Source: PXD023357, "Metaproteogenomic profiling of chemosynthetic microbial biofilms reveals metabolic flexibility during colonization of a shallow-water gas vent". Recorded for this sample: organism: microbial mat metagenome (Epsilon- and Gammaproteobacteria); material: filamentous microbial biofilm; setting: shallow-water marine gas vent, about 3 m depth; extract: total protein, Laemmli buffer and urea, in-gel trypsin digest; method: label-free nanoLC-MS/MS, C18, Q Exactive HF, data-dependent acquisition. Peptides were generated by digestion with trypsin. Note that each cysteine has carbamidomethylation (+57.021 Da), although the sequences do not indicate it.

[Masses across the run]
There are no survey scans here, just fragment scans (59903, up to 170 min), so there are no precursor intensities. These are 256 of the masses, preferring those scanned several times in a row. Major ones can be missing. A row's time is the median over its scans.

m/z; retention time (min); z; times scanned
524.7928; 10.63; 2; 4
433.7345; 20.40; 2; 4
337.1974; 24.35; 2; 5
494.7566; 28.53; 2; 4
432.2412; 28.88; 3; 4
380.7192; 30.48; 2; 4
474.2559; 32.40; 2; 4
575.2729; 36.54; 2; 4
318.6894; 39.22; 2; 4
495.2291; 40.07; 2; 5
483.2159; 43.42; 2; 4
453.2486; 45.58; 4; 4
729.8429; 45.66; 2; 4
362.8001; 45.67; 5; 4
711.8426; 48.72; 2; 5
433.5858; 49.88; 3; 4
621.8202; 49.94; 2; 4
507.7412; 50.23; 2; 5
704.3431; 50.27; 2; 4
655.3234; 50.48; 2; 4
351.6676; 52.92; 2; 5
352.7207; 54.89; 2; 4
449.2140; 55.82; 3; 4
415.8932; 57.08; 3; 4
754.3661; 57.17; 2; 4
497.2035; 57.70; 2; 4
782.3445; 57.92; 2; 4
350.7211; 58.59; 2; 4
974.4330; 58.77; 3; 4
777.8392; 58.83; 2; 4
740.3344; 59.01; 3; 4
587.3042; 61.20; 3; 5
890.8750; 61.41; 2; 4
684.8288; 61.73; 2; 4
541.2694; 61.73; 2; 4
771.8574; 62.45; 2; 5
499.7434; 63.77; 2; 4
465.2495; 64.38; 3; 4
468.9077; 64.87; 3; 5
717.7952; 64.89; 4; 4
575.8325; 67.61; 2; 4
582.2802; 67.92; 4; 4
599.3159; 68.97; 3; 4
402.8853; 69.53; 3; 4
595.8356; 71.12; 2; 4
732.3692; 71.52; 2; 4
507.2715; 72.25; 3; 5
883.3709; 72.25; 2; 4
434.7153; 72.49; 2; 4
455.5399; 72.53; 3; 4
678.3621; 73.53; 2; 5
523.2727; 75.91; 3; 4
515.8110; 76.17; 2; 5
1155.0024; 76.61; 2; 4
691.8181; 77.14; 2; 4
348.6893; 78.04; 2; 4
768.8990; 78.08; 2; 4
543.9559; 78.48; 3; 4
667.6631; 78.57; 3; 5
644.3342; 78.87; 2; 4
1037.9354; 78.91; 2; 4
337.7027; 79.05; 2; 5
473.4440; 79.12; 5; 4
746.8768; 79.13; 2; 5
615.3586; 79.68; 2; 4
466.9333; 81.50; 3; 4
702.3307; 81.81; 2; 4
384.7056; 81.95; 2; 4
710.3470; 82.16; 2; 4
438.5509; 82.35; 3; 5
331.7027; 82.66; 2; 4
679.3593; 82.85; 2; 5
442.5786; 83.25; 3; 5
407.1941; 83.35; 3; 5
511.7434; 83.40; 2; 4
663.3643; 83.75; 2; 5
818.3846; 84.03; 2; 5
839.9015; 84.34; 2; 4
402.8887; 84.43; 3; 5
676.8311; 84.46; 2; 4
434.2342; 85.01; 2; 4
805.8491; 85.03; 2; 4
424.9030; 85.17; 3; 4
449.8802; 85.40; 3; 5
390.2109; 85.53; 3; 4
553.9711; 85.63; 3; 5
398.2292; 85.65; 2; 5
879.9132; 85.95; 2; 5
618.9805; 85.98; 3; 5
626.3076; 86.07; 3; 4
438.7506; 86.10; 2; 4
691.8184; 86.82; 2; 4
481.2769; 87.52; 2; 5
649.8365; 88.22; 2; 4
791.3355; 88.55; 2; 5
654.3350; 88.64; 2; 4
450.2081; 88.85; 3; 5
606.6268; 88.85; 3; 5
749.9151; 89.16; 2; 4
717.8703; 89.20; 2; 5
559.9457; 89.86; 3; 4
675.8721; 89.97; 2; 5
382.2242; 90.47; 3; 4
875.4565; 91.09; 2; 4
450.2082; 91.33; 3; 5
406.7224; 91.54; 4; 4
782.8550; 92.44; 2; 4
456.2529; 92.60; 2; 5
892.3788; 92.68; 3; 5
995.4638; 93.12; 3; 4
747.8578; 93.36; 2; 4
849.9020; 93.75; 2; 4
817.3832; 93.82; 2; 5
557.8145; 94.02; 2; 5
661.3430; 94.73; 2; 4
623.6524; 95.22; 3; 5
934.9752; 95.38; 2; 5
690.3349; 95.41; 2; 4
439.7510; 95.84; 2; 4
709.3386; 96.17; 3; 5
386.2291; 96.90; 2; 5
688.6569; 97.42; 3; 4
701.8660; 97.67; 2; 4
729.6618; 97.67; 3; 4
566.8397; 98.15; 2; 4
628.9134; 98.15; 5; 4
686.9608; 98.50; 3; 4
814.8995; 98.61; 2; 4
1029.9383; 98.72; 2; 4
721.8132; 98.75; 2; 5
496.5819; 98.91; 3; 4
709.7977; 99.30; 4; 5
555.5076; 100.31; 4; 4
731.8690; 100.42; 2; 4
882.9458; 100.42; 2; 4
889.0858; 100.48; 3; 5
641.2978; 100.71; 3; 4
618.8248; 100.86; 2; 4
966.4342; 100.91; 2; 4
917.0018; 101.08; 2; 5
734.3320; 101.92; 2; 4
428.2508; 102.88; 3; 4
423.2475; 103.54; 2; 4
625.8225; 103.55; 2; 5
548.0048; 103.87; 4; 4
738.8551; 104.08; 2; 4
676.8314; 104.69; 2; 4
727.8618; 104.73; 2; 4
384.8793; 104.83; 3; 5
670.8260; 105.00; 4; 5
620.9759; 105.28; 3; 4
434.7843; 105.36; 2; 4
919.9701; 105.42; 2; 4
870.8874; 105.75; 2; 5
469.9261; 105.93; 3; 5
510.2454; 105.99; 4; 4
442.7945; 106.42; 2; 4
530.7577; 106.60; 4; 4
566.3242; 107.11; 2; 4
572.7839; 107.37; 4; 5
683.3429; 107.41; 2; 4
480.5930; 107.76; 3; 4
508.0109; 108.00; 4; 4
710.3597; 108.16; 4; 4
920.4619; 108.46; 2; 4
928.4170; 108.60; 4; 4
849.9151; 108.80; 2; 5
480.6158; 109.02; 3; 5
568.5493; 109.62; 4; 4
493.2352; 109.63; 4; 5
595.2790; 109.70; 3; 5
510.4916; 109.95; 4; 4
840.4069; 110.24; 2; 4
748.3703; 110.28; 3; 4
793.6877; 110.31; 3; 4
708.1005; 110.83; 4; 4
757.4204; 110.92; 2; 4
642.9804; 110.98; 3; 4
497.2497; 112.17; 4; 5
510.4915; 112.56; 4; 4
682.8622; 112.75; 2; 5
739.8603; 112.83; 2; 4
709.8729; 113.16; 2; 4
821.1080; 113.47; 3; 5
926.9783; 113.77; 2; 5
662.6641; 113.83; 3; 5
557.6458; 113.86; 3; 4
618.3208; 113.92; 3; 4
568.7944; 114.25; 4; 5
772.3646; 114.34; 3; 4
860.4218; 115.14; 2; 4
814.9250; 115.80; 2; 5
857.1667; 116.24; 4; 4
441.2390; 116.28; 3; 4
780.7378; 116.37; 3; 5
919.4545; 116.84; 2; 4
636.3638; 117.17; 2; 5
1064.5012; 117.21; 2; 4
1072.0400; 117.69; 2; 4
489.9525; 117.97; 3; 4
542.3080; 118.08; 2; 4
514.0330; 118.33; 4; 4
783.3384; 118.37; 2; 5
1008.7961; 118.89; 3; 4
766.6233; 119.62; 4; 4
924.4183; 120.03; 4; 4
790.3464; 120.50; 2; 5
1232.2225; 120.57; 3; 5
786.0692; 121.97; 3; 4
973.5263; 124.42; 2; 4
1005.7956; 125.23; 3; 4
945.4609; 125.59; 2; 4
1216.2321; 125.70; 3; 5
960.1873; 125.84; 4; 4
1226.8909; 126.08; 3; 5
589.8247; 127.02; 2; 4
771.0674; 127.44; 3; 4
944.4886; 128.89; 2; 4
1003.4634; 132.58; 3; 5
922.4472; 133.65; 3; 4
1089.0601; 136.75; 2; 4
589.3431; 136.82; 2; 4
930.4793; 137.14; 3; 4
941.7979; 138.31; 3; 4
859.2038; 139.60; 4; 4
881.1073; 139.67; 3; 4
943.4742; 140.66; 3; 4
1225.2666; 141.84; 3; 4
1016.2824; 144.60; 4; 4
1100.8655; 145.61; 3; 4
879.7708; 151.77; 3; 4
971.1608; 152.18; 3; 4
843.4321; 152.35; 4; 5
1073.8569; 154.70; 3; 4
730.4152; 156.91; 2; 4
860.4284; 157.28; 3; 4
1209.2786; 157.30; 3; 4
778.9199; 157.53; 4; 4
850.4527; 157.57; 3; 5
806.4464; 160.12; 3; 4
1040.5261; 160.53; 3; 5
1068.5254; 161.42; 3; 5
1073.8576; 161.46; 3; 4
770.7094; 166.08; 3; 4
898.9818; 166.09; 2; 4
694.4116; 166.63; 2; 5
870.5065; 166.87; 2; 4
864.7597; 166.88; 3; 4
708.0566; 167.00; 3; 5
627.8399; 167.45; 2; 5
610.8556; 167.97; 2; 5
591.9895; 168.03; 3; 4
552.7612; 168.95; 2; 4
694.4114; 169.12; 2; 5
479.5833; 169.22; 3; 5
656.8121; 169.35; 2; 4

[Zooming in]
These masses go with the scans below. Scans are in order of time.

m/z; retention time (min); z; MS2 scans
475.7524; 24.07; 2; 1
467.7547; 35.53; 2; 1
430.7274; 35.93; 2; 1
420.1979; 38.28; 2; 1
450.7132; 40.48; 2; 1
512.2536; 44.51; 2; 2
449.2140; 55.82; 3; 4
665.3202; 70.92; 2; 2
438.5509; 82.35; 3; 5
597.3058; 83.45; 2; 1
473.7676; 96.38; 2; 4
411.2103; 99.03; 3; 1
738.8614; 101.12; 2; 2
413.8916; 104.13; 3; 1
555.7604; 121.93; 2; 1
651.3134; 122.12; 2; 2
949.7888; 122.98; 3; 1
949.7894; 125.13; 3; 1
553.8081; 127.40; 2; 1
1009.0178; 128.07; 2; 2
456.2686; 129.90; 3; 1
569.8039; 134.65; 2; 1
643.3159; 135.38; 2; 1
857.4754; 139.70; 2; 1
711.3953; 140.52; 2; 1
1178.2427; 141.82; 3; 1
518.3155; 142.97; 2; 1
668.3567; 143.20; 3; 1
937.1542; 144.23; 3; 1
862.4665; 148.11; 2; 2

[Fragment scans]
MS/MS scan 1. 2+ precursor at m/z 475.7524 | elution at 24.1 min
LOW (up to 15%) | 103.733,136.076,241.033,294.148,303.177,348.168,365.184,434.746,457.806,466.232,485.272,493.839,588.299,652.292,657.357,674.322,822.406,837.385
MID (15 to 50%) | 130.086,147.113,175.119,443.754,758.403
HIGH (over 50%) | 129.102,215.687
Assignment: KGLADTAM[Oxidation]K
P(correct): 99%
Marked peaks:
129.102,y1-H2O
758.403,y8-CH4SO
443.754,prec-CH4SO^2
147.113,y1
130.086,y1-NH3
588.299,y6-CH4SO
466.232,y4
822.406,y8
657.357,b7
485.272,b5
652.292,y6
294.148,y2
365.184,y3

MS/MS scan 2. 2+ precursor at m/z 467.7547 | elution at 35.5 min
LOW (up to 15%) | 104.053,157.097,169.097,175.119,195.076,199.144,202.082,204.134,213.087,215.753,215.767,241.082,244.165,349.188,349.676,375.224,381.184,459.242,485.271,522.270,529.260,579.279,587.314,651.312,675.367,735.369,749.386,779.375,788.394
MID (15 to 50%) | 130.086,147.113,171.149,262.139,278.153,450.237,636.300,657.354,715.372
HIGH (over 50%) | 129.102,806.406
Against scan 1, this peptide measures about 16.00 Da lighter. The peaks in common include scan 1's b5, b7 and y1. Moved by the same mass: scan 1's y2 to 278.153, y3 to 349.188, y4 to 450.237, y6 to 636.300, y8 to 806.406.
Assignment: KGLADTAMK
P(correct): 99%
Marked peaks:
129.102,y1-H2O
806.406,y8
147.113,y1
130.086,y1-NH3
450.237,y4
278.153,y2
657.354,b7
636.300,y6
349.188,y3
749.386,y7
788.394,b8
104.053,immonium M
459.242,prec-NH3^2
169.097,b2-NH3
485.271,b5

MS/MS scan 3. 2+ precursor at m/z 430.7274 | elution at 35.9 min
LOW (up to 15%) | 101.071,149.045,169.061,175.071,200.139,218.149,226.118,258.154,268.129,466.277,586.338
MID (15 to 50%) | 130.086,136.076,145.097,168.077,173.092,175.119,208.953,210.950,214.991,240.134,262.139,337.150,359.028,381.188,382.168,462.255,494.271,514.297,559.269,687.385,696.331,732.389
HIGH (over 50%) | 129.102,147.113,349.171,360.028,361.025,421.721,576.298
Assignment: QGVNISDK
P(correct): 99%
Marked peaks:
349.171,y3
421.721,prec-H2O^2
129.102,y1-H2O
147.113,y1
576.298,y5
130.086,y1-NH3
262.139,y2
462.255,y4
381.188,b4-H2O
559.269,y5-NH3
696.331,b7-H2O
494.271,b5-H2O
382.168,b4-NH3
168.077,b2-H2O
732.389,y7
268.129,b3-NH3
101.071,a1
169.061,b2-NH3

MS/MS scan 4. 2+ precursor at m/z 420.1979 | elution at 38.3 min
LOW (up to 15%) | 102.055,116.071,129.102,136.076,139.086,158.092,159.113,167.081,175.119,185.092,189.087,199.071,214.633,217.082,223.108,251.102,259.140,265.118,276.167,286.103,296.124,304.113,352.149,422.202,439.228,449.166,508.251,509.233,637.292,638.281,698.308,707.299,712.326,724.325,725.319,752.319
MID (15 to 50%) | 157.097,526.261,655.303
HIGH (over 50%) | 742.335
Assignment: PSESYTR
P(correct): 99%
Marked peaks:
742.335,y6
655.303,y5
526.261,y4
157.097,a2
175.119,y1
724.325,y6-H2O
185.092,b2
259.140,y2-NH3
167.081,b2-H2O
637.292,y5-H2O
136.076,immonium Y
439.228,y3
304.113,internal SES
217.082,internal SE
158.092,y1-NH3
422.202,y3-NH3
276.167,y2
296.124,b3-H2O
286.103,internal SES-H2O
509.233,y4-NH3
189.087,internal SE-CO
223.108,internal SY-CO
199.071,internal SE-H2O
508.251,y4-H2O
638.281,y5-NH3
251.102,internal SY
265.118,internal YT
352.149,internal SYT
102.055,immonium E

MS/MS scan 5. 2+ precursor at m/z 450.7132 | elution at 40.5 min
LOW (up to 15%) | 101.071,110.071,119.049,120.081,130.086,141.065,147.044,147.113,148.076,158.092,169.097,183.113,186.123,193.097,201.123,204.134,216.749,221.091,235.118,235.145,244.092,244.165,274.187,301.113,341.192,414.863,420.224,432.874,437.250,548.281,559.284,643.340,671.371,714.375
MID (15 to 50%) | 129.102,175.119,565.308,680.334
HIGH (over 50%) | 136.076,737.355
Assignment: YGDQYVR
P(correct): 99%
Marked peaks:
136.076,immonium Y
737.355,y6
565.308,y4
175.119,y1
680.334,y5
437.250,y3
548.281,y4-NH3
274.187,y2
193.097,a2
221.091,b2
158.092,y1-NH3
244.092,internal DQ
301.113,internal GDQ
420.224,y3-NH3
101.071,immonium Q

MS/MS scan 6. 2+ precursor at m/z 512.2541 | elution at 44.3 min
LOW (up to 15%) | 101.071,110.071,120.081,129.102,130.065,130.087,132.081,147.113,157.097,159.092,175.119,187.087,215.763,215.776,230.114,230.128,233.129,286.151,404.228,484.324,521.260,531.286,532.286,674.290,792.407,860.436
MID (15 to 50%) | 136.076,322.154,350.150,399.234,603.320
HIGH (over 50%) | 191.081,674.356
Assignment: YWAAQTQR
P(correct): 99%
Marked peaks:
674.356,y6
136.076,immonium Y
322.154,a2
603.320,y5
350.150,b2
175.119,y1
532.286,y4
159.092,immonium W
860.436,y7
404.228,y3
286.151,y2-NH3
101.071,immonium Q
230.114,internal QT

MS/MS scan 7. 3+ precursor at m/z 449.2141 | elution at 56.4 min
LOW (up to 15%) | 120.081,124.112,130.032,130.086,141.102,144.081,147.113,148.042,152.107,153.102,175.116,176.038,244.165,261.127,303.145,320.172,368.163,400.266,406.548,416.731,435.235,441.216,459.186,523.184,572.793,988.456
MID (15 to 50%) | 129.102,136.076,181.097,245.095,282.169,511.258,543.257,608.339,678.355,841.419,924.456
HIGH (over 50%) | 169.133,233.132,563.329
Assignment: M[Oxidation]IPM[Oxidation]YDYRPK
P(correct): 99%
Marked peaks:
233.132,a2
563.329,y4
841.419,y6
282.169,y4^2
543.257,y8^2
136.076,immonium Y
245.095,internal PM[Oxidation]
511.258,y8-CH4SO^2
678.355,y5
129.102,y1-H2O
924.456,y7-CH4SO
147.113,y1
244.165,y2
441.216,b4-CH4SO
988.456,y7
261.127,b2
523.184,internal PM[Oxidation]YD
130.086,y1-NH3
320.172,internal YR
400.266,y3

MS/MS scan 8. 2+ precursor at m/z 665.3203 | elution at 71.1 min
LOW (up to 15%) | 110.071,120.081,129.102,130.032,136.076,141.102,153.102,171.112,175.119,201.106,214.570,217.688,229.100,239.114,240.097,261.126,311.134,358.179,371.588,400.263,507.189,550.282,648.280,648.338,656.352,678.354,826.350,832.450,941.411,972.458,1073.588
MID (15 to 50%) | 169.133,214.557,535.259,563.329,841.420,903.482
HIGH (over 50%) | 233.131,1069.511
Relative to scan 7, this peptide measures about 15.99 Da lighter. The peaks in common include scan 7's b2, y3, y4, y5 and y6. Shifted by that mass, divided by the ion's charge: that scan's y7 to 972.458, y8^2 to 535.259.
Assignment: M[Oxidation]IPMYDYRPK
P(correct): 99%
Marked peaks:
233.131,a2
1069.511,y8
563.329,y4
535.259,y8^2
841.420,y6
201.106,internal PM-CO
261.126,b2
229.100,internal PM
972.458,y7
678.354,y5
129.102,y1-H2O
826.350,internal PMYDYR
400.263,y3
507.189,internal PMYD
358.179,b3
136.076,immonium Y

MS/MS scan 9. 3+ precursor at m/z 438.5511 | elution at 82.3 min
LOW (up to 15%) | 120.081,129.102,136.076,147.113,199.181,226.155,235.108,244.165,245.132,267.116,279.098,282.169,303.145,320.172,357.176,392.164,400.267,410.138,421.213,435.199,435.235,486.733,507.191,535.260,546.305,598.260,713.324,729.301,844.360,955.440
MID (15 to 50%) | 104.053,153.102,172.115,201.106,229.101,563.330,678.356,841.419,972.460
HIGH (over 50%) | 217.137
Against scan 8, the neutral mass is about 15.99 Da lighter. Shared peaks include that scan's y3, y4, y5, y6, y7 and y8^2. Shifted by that mass: scan 8's b2 to 245.132.
Assignment: MIPMYDYRPK
P(correct): 99%
Marked peaks:
217.137,a2
563.330,y4
841.419,y6
201.106,internal PM-CO
972.460,y7
229.101,internal PM
678.356,y5
104.053,immonium M
282.169,y4^2
535.260,y8^2
136.076,immonium Y
245.132,b2
507.191,internal PMYD
244.165,y2
320.172,internal YR
400.267,y3
598.260,internal YDYR
129.102,y1-H2O
546.305,y4-NH3
421.213,y6^2
410.138,internal MYD
357.176,y8^3
147.113,y1
392.164,internal PMY
486.733,y7^2
435.199,internal DYR
279.098,internal YD
955.440,y7-NH3
226.155,y2-H2O

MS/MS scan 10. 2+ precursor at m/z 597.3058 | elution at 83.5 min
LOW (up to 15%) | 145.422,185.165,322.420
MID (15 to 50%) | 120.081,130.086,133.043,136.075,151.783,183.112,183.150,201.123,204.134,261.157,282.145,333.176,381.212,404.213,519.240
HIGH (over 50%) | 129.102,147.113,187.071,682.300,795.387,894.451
Assignment: EGIVLYDAEGK
P(correct): 99%
Marked peaks:
682.300,y6
795.387,y7
129.102,y1-H2O
894.451,y8
147.113,y1
187.071,b2
136.075,immonium Y
204.134,y2
381.212,b4-H2O
519.240,y5
404.213,y4
130.086,y1-NH3
282.145,b3-H2O
333.176,y3

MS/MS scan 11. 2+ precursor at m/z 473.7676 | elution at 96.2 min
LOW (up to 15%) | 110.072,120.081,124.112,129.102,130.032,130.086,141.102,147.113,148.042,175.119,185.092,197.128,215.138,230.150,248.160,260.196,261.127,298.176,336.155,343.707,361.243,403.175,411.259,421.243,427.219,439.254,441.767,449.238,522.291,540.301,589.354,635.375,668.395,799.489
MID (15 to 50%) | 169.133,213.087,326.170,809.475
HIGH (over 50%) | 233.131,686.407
Assignment: M[Oxidation]LPDILTK
P(correct): 99%
Marked peaks:
233.131,a2
686.407,y6
326.170,internal LPD
213.087,internal PD
248.160,y2
361.243,y3
439.254,internal LPDI
343.707,y6^2
147.113,y1
441.767,prec-CH4SO^2
129.102,y1-H2O
261.127,b2
522.291,b5-CH4SO
540.301,internal PDILT
589.354,y5
130.086,y1-NH3
668.395,y6-H2O
635.375,b6-CH4SO
230.150,y2-H2O
799.489,y7
215.138,internal LT
185.092,internal PD-CO
197.128,b2-CH4SO

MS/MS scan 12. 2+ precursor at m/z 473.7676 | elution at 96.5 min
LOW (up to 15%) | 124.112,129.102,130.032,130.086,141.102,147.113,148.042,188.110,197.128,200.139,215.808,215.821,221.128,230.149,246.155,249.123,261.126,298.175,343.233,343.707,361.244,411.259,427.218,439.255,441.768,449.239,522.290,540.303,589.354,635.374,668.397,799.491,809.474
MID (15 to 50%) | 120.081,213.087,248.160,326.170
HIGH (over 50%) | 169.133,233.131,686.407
Same precursor as scan 11 and at about the same time. The peaks in common include scan 11's b2, y1, y2, y3, y5, y6, y6^2 and y7.
Assignment: M[Oxidation]LPDILTK
P(correct): 99%
Marked peaks:
233.131,a2
686.407,y6
326.170,internal LPD
213.087,internal PD
248.160,y2
343.707,y6^2
361.244,y3
439.255,internal LPDI
261.126,b2
441.768,prec-CH4SO^2
522.290,b5-CH4SO
147.113,y1
589.354,y5
129.102,y1-H2O
197.128,b2-CH4SO
668.397,y6-H2O
130.086,y1-NH3
540.303,internal PDILT
799.491,y7
230.149,y2-H2O
343.233,y3-H2O
635.374,b6-CH4SO

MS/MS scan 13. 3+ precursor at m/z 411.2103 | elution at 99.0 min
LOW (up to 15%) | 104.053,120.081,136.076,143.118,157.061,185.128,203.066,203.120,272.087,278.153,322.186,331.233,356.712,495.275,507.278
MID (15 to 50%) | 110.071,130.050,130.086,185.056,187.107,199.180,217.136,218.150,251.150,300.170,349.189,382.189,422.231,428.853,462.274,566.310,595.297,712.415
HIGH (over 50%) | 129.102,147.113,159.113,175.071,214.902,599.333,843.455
Assignment: DSSVMLHLAMK
P(correct): 99%
Marked peaks:
159.113,internal SV-CO
175.071,a2
129.102,y1-H2O
147.113,y1
599.333,y5
843.455,y7
130.086,y1-NH3
422.231,y7^2
462.274,y4
712.415,y6
110.071,immonium H
300.170,y5^2
251.150,internal LH
187.107,internal SV
185.056,b2-H2O
349.189,y3
382.189,internal MLH
203.066,b2
104.053,immonium M
356.712,y6^2
278.153,y2
495.275,internal MLHL
322.186,internal HLA
272.087,b3-H2O
185.128,internal LA

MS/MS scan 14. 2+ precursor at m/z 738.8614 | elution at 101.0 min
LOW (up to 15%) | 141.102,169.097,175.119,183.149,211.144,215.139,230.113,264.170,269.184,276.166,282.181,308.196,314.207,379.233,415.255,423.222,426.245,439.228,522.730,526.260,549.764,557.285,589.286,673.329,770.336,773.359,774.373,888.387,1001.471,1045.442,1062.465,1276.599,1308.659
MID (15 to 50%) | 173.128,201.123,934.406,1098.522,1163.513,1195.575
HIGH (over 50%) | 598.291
Assignment: SLITQCTFSYTR
P(correct): 99%
Marked peaks:
1163.513,y9
934.406,y7
173.128,a2
201.123,b2
1062.465,y8
774.373,y6
1276.599,y10
673.329,y5
526.260,y4
314.207,b3
522.730,y8-H2O^2
1045.442,y8-NH3
439.228,y3
175.119,y1
230.113,internal TQ
215.139,internal IT
276.166,y2
415.255,b4
Looks chimeric with: APLPPIDSEMPPGR, 2+, precursor 738.88. Ions: b2 169.097, b3 282.181, b4 379.233, y4 426.245, y5 557.285, y7 773.359, y8 888.387, y9 1001.471, y10 1098.522, y11 1195.575, y12 1308.659

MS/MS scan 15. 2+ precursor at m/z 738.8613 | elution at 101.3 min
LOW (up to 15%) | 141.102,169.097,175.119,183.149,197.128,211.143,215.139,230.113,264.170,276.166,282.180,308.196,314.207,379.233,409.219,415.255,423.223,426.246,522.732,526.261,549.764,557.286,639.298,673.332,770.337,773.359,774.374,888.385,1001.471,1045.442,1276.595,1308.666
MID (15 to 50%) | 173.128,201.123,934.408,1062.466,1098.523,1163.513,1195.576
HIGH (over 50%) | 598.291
Same precursor as scan 14 and at about the same time. Shared peaks include that scan's y2, y4, y5, y6, y7, y8, y9 and y10.
Assignment: SLITQCTFSYTR
P(correct): 99%
Marked peaks:
1163.513,y9
934.408,y7
173.128,a2
201.123,b2
1062.466,y8
774.374,y6
1276.595,y10
673.332,y5
526.261,y4
1045.442,y8-NH3
175.119,y1
314.207,b3
522.732,y8-H2O^2
276.166,y2
415.255,b4
Looks chimeric with: APLPPIDSEMPPGR, 2+, precursor 738.88. Ions: b2 169.097, b3 282.180, b4 379.233, y4 426.246, y5 557.286, y7 773.359, y8 888.385, y9 1001.471, y10 1098.523, y11 1195.576, y12 1308.666

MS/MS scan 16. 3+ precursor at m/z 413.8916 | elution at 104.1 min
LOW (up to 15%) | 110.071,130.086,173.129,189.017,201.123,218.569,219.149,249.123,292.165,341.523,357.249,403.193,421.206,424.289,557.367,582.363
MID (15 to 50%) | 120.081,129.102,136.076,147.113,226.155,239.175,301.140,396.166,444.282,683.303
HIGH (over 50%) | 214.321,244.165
Assignment: YKEFDISLPK
P(correct): 99%
Marked peaks:
244.165,y2
120.081,immonium F
129.102,y1-H2O
136.076,immonium Y
444.282,y4
683.303,b5
226.155,y2-H2O
147.113,y1
292.165,b2
201.123,internal IS
557.367,y5
173.129,internal IS-CO
357.249,y3
421.206,b3
403.193,b3-H2O
130.086,y1-NH3

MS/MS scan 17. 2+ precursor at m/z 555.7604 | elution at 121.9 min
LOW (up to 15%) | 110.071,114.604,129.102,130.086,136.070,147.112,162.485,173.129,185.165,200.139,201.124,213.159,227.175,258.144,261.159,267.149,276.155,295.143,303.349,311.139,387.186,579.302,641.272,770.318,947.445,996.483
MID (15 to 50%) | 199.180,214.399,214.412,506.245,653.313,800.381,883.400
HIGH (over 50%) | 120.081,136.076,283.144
Assignment: YFFFTEEK
P(correct): 99%
Marked peaks:
136.076,immonium Y
120.081,immonium F
283.144,a2
800.381,y6
506.245,y4
653.313,y5
387.186,y3-H2O
947.445,y7
258.144,y2-H2O
129.102,y1-H2O
311.139,b2
295.143,internal FF
147.112,y1
276.155,y2
130.086,y1-NH3
267.149,internal FF-CO

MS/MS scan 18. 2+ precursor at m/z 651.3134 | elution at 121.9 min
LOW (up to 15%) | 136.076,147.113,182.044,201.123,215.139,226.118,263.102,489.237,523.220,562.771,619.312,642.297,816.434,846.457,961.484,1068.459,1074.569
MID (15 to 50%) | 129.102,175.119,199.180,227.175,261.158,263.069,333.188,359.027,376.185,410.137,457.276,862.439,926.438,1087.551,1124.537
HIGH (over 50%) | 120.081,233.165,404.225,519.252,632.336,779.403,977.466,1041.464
Assignment: LFDM[Oxidation]FIDAGTR
P(correct): 99%
Marked peaks:
233.165,a2
779.403,y7
977.466,y9-CH4SO
120.081,immonium F
404.225,y4
519.252,y5
632.336,y6
1041.464,y9
862.439,y8-CH4SO
376.185,b3
263.069,internal DM[Oxidation]
261.158,b2
410.137,internal FDM[Oxidation]
926.438,y8
175.119,y1
333.188,y3
1124.537,y10-CH4SO
619.312,prec-CH4SO^2
523.220,b4
263.102,internal FD

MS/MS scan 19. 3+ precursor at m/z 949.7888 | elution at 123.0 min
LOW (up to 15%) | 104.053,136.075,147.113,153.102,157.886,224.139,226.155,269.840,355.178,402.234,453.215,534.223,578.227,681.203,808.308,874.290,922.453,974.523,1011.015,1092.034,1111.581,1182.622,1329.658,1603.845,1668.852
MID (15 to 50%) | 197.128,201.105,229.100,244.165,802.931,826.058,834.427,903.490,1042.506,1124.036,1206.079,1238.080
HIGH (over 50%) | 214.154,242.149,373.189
Assignment: QLMPMYGETEPQLM[Oxidation]AHAPQYISAPK
P(correct): 99%
Marked peaks:
242.149,b2
373.189,b3
214.154,a2
244.165,y2
1206.079,y22-CH4SO^2
1238.080,y22^2
201.105,internal MP-CO
903.490,y8
1124.036,y20^2
229.100,internal MP
834.427,y15^2
1042.506,y19^2
1111.581,y10
1603.845,y15-CH4SO
355.178,b3-H2O
1182.622,y11
578.227,internal PMYGE
453.215,b4-NH3
1092.034,y20-CH4SO^2
136.075,immonium Y
1329.658,y12
224.139,b2-H2O
402.234,y4
226.155,y2-H2O
974.523,y9
104.053,immonium M
147.113,y1

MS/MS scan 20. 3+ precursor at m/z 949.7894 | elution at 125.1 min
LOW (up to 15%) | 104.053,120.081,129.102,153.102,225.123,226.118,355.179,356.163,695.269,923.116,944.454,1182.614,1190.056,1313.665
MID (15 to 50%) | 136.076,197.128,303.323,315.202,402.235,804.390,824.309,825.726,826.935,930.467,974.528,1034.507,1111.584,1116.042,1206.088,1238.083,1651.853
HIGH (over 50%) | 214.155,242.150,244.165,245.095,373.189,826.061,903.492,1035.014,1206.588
Same precursor as scan 19, but 2 min later. A modification may sit on another residue here, which would move the fragments between the two sites. Recurring here: that scan's b3, y2, y4, y8, y9, y10, y11 and y22^2.
Assignment: QLMPM[Oxidation]YGETEPQLMAHAPQYISAPK
P(correct): 99%
Marked peaks:
826.061,y22^3 isotope
242.150,b2
245.095,internal PM[Oxidation]
373.189,b3
903.492,y8
244.165,y2
214.155,a2
1206.588,y22-CH4SO^2 isotope
1035.014,y19^2 isotope
1238.083,y22^2
825.726,y22^3
1111.584,y10
1034.507,y19^2
1116.042,y20^2
974.528,y9
1206.088,y22-CH4SO^2
1651.853,y15
136.076,immonium Y
315.202,y3
402.235,y4
355.179,b3-H2O
226.118,internal PQ
129.102,y1-H2O
225.123,b2-NH3
1182.614,y11
104.053,immonium M
356.163,b3-NH3
1313.665,y12
695.269,internal PM[Oxidation]YGET

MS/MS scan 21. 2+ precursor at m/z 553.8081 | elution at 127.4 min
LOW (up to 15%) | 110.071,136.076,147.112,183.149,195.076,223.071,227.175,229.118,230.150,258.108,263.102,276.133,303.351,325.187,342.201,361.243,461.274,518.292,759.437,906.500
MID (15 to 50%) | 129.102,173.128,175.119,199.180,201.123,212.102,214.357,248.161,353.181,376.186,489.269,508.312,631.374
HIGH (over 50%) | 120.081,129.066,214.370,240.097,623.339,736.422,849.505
Assignment: EQLIDFITK
P(correct): 99%
Marked peaks:
623.339,y5
240.097,b2-H2O
736.422,y6
120.081,immonium F
849.505,y7
376.186,internal IDF
248.161,y2
353.181,b3-H2O
129.102,y1-H2O
508.312,y4
489.269,internal LIDF
199.180,internal LI-CO
201.123,internal ID-CO
147.112,y1
258.108,b2
361.243,y3
229.118,internal ID
342.201,internal LID
263.102,internal DF
230.150,y2-H2O
227.175,internal LI

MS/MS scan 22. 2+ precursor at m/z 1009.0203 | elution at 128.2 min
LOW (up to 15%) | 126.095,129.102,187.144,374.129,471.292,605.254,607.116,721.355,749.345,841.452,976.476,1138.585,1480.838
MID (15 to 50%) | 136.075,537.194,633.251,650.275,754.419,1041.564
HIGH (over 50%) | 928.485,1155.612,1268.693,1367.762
Assignment: DSGNYIVINISSPNTPGLR
P(correct): 99%
Marked peaks:
1155.612,y11
928.485,y9
1367.762,y13
1268.693,y12
754.419,y7
1041.564,y10
650.275,b6
537.194,b5
136.075,immonium Y
633.251,b6-NH3
841.452,y8
1480.838,y14
374.129,b4
1138.585,y11-NH3
976.476,b9
721.355,a7
749.345,b7

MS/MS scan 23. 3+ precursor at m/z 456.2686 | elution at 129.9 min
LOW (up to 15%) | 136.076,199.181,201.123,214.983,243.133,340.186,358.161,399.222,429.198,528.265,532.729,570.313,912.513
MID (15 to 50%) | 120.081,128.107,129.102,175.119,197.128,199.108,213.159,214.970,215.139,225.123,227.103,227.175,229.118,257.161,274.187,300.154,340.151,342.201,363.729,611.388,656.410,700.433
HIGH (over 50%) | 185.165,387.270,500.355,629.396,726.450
Assignment: LVELDAPEIIVR
P(correct): 99%
Marked peaks:
500.355,y4
185.165,a2
387.270,y3
726.450,y6
629.396,y5
175.119,y1
227.103,internal PE
363.729,y6^2
213.159,b2
274.187,y2
342.201,b3
340.151,internal ELD-H2O
611.388,y5-H2O
229.118,internal VE
215.139,internal EL-CO
199.108,internal PE-CO
227.175,internal II
300.154,internal LDA
225.123,internal EL-H2O
257.161,y2-NH3
570.313,b5
358.161,internal ELD
243.133,internal EL
429.198,internal ELDA
201.123,internal VE-CO
912.513,y8
340.186,internal PEI
199.181,internal II-CO

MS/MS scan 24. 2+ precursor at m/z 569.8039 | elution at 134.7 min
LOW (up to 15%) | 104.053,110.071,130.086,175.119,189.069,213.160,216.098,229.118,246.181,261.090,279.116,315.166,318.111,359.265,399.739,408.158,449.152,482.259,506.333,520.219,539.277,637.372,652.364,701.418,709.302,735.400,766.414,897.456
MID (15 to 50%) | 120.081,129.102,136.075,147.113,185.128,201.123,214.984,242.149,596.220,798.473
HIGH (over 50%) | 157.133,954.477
Assignment: ALGMEMFIVK
P(correct): 99%
Marked peaks:
157.133,a2
954.477,y8
185.128,b2
120.081,immonium F
147.113,y1
129.102,y1-H2O
242.149,b3
246.181,y2
637.372,y5
506.333,y4
897.456,y7
766.414,y6
318.111,internal GME
359.265,y3
130.086,y1-NH3
261.090,internal ME
449.152,internal GMEM
408.158,internal EMF
213.160,internal IV
104.053,immonium M
279.116,internal MF
189.069,internal GM

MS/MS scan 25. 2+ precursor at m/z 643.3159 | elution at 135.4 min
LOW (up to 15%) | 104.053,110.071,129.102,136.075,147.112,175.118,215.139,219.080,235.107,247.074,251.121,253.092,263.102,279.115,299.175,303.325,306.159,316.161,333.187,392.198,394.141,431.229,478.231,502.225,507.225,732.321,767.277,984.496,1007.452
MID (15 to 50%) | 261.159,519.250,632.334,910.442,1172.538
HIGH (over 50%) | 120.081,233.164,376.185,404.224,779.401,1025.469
Against scan 18, this peptide measures about 15.99 Da lighter. The peaks in common include scan 18's b2, b3, y1, y3, y4, y5, y6 and y7. Shifted by that mass: scan 18's b4 to 507.225, y8 to 910.442, y9 to 1025.469.
Assignment: LFDMFIDAGTR
P(correct): 99%
Marked peaks:
1025.469,y9
233.164,a2
404.224,y4
376.185,b3
779.401,y7
120.081,immonium F
632.334,y6
910.442,y8
519.250,y5
261.159,b2
1172.538,y10
394.141,internal FDM
263.102,internal FD
175.118,y1
333.187,y3
247.074,internal DM
279.115,internal MF
507.225,b4
104.053,immonium M
219.080,internal DM-CO
1007.452,y9-H2O
251.121,y5-H2O^2
316.161,y3-NH3
502.225,y5-NH3
235.107,internal FD-CO
392.198,internal MFI

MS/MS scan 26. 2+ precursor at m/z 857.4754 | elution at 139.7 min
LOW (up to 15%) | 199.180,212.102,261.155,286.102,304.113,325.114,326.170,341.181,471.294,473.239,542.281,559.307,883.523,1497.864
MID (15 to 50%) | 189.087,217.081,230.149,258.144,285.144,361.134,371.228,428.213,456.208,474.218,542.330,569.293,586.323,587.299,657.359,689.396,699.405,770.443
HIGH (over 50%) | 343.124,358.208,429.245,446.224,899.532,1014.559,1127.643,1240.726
Assignment: SESGIIIDPIFIAPNK
P(correct): 99%
Marked peaks:
899.532,y8
1240.726,y11
358.208,y3
1127.643,y10
429.245,y4
1014.559,y9
343.124,b4-H2O
446.224,a5
361.134,b4
217.081,b2
456.208,b5-H2O
474.218,b5
542.330,y5
258.144,internal SGI
689.396,y6
189.087,a2
371.228,internal SGII
569.293,b6-H2O
587.299,b6
471.294,internal PIFI
473.239,internal DPIF
304.113,b3
261.155,y2
212.102,internal PN
286.102,b3-H2O
341.181,y3-NH3
559.307,a6
326.170,internal IDP
1497.864,y14

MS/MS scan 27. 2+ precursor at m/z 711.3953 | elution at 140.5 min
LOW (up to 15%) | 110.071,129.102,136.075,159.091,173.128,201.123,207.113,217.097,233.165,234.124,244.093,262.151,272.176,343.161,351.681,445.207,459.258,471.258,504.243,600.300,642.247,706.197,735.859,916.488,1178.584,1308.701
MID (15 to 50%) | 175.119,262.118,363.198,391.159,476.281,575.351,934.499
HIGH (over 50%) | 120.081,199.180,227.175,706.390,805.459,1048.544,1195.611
Assignment: LLFNEVMVITSR
P(correct): 99%
Marked peaks:
706.390,y6
1195.611,y10
1048.544,y9
199.180,a2
805.459,y7
227.175,b2
120.081,immonium F
934.499,y8
575.351,y5
476.281,y4
391.159,internal FNE
175.119,y1
262.118,internal FN
363.198,y3
244.093,internal NE
1308.701,y11
262.151,y2
343.161,internal NEV
600.300,b5-NH3
1178.584,y10-NH3
916.488,y8-H2O
504.243,internal LFNE
234.124,internal FN-CO
459.258,y4-NH3
471.258,b4-NH3

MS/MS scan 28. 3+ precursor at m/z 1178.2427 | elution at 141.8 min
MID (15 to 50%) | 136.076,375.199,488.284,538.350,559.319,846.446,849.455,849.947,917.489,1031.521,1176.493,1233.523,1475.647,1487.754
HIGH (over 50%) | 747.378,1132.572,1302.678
Assignment: TAGHPEYGYAD[Methyl]GIETTTGPLGQGLTNAVGMAIAER
P(correct): 25%
Could also be: TAGHPE[Methyl]YGYADGIETTTGPLGQGLTNAVGMAIAER (10%); none of these (65%)
The fragments leave the site open.
Marked peaks, taking the likeliest candidate:
747.378,y7
1132.572,y11
1302.678,y13
559.319,y5
1487.754,y15
1176.493,b11
1031.521,y10
846.446,y8
917.489,y9
488.284,y4
1233.523,b12
1475.647,b14
849.455,y17^2
375.199,y3
136.076,immonium Y

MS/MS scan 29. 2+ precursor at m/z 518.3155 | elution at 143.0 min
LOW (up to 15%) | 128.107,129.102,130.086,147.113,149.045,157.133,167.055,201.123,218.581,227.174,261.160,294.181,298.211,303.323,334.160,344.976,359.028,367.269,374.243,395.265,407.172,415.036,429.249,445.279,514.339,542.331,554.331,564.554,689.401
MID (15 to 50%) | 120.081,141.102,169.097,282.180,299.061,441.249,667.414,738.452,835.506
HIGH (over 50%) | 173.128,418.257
Assignment: SIPAILFFK
P(correct): 99%
Marked peaks:
173.128,a2
418.257,y7^2
738.452,y6
835.506,y7
667.414,y5
169.097,internal PA
282.180,internal IPA
120.081,immonium F
441.249,y3
141.102,internal PA-CO
294.181,y2
395.265,internal IPAI
554.331,y4
129.102,y1-H2O
542.331,internal PAILF
147.113,y1
130.086,y1-NH3
201.123,b2
261.160,internal LF
227.174,internal IL
689.401,internal PAILFF
374.243,internal ILF
298.211,internal AIL
445.279,internal AILF

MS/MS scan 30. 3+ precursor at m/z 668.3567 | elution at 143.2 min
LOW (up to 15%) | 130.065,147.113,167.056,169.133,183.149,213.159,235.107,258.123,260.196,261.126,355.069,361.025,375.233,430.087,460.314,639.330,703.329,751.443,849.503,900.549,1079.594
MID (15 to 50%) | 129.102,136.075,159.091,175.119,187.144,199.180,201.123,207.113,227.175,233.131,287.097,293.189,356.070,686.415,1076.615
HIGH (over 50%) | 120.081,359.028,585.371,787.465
Assignment: no peptide assigned

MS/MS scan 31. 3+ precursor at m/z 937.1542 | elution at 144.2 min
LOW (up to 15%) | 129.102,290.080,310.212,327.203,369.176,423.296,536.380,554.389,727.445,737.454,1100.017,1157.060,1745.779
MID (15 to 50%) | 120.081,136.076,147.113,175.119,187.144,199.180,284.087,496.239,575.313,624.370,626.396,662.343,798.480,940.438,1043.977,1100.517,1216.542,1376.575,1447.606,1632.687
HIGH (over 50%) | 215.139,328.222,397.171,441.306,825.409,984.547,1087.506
Assignment: TILLIGSGPIVIGQACEFDYSGTQAAK
P(correct): 99%
Marked peaks:
328.222,b3
215.139,b2
825.409,y8
1087.506,y10
441.306,b4
940.438,y9
662.343,y7
187.144,a2
1376.575,y12
1632.687,y15
575.313,y6
1216.542,y11
1447.606,y13
136.076,immonium Y
120.081,immonium F
147.113,y1
310.212,b3-H2O
1745.779,y16
129.102,y1-H2O
737.454,b8-H2O
554.389,b5
536.380,b5-H2O
423.296,b4-H2O
1100.017,y21^2
290.080,internal CE

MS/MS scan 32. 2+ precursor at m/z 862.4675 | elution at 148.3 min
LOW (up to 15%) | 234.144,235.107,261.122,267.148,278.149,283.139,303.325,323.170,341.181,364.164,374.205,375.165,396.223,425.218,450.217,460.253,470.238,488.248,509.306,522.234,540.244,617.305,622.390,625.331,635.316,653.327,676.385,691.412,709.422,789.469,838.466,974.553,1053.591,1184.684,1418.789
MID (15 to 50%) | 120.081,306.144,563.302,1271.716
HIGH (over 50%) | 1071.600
Assignment: TGFFSLPNALILSESK
P(correct): 99%
Marked peaks:
1071.600,y10
120.081,immonium F
306.144,b3
1271.716,y12
563.302,y5
450.217,y4
509.306,internal PNALI
1184.684,y11
396.223,internal LPNA
676.385,y6
622.390,internal PNALIL
283.139,internal PNA
234.144,y2
1418.789,y13
635.316,b6-H2O
974.553,y9
522.234,b5-H2O
235.107,internal FS
789.469,y7
653.327,b6
1053.591,y10-H2O
625.331,a6
540.244,b5
278.149,a3

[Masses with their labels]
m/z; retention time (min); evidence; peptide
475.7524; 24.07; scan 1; KGLADTAM[Oxidation]K
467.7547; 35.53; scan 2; KGLADTAMK
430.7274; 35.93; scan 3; QGVNISDK
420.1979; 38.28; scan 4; PSESYTR
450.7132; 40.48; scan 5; YGDQYVR
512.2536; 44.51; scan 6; YWAAQTQR
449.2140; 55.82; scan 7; M[Oxidation]IPM[Oxidation]YDYRPK
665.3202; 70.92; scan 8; M[Oxidation]IPMYDYRPK
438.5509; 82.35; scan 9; MIPMYDYRPK
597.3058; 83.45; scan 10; EGIVLYDAEGK
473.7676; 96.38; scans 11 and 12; M[Oxidation]LPDILTK
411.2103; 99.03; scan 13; DSSVMLHLAMK
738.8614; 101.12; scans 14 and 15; SLITQCTFSYTR
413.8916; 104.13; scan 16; YKEFDISLPK
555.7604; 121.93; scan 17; YFFFTEEK
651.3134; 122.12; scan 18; LFDM[Oxidation]FIDAGTR
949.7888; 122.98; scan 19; QLMPMYGETEPQLM[Oxidation]AHAPQYISAPK
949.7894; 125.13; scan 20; QLMPM[Oxidation]YGETEPQLMAHAPQYISAPK
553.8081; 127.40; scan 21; EQLIDFITK
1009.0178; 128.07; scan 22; DSGNYIVINISSPNTPGLR
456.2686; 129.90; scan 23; LVELDAPEIIVR
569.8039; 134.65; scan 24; ALGMEMFIVK
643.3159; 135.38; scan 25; LFDMFIDAGTR
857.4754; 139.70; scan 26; SESGIIIDPIFIAPNK
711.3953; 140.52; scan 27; LLFNEVMVITSR
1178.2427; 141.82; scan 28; TAGHPEYGYAD[Methyl]GIETTTGPLGQGLTNAVGMAIAER (only a guess)
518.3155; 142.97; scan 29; SIPAILFFK
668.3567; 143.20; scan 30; not assigned
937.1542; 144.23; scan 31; TILLIGSGPIVIGQACEFDYSGTQAAK
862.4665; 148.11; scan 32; TGFFSLPNALILSESK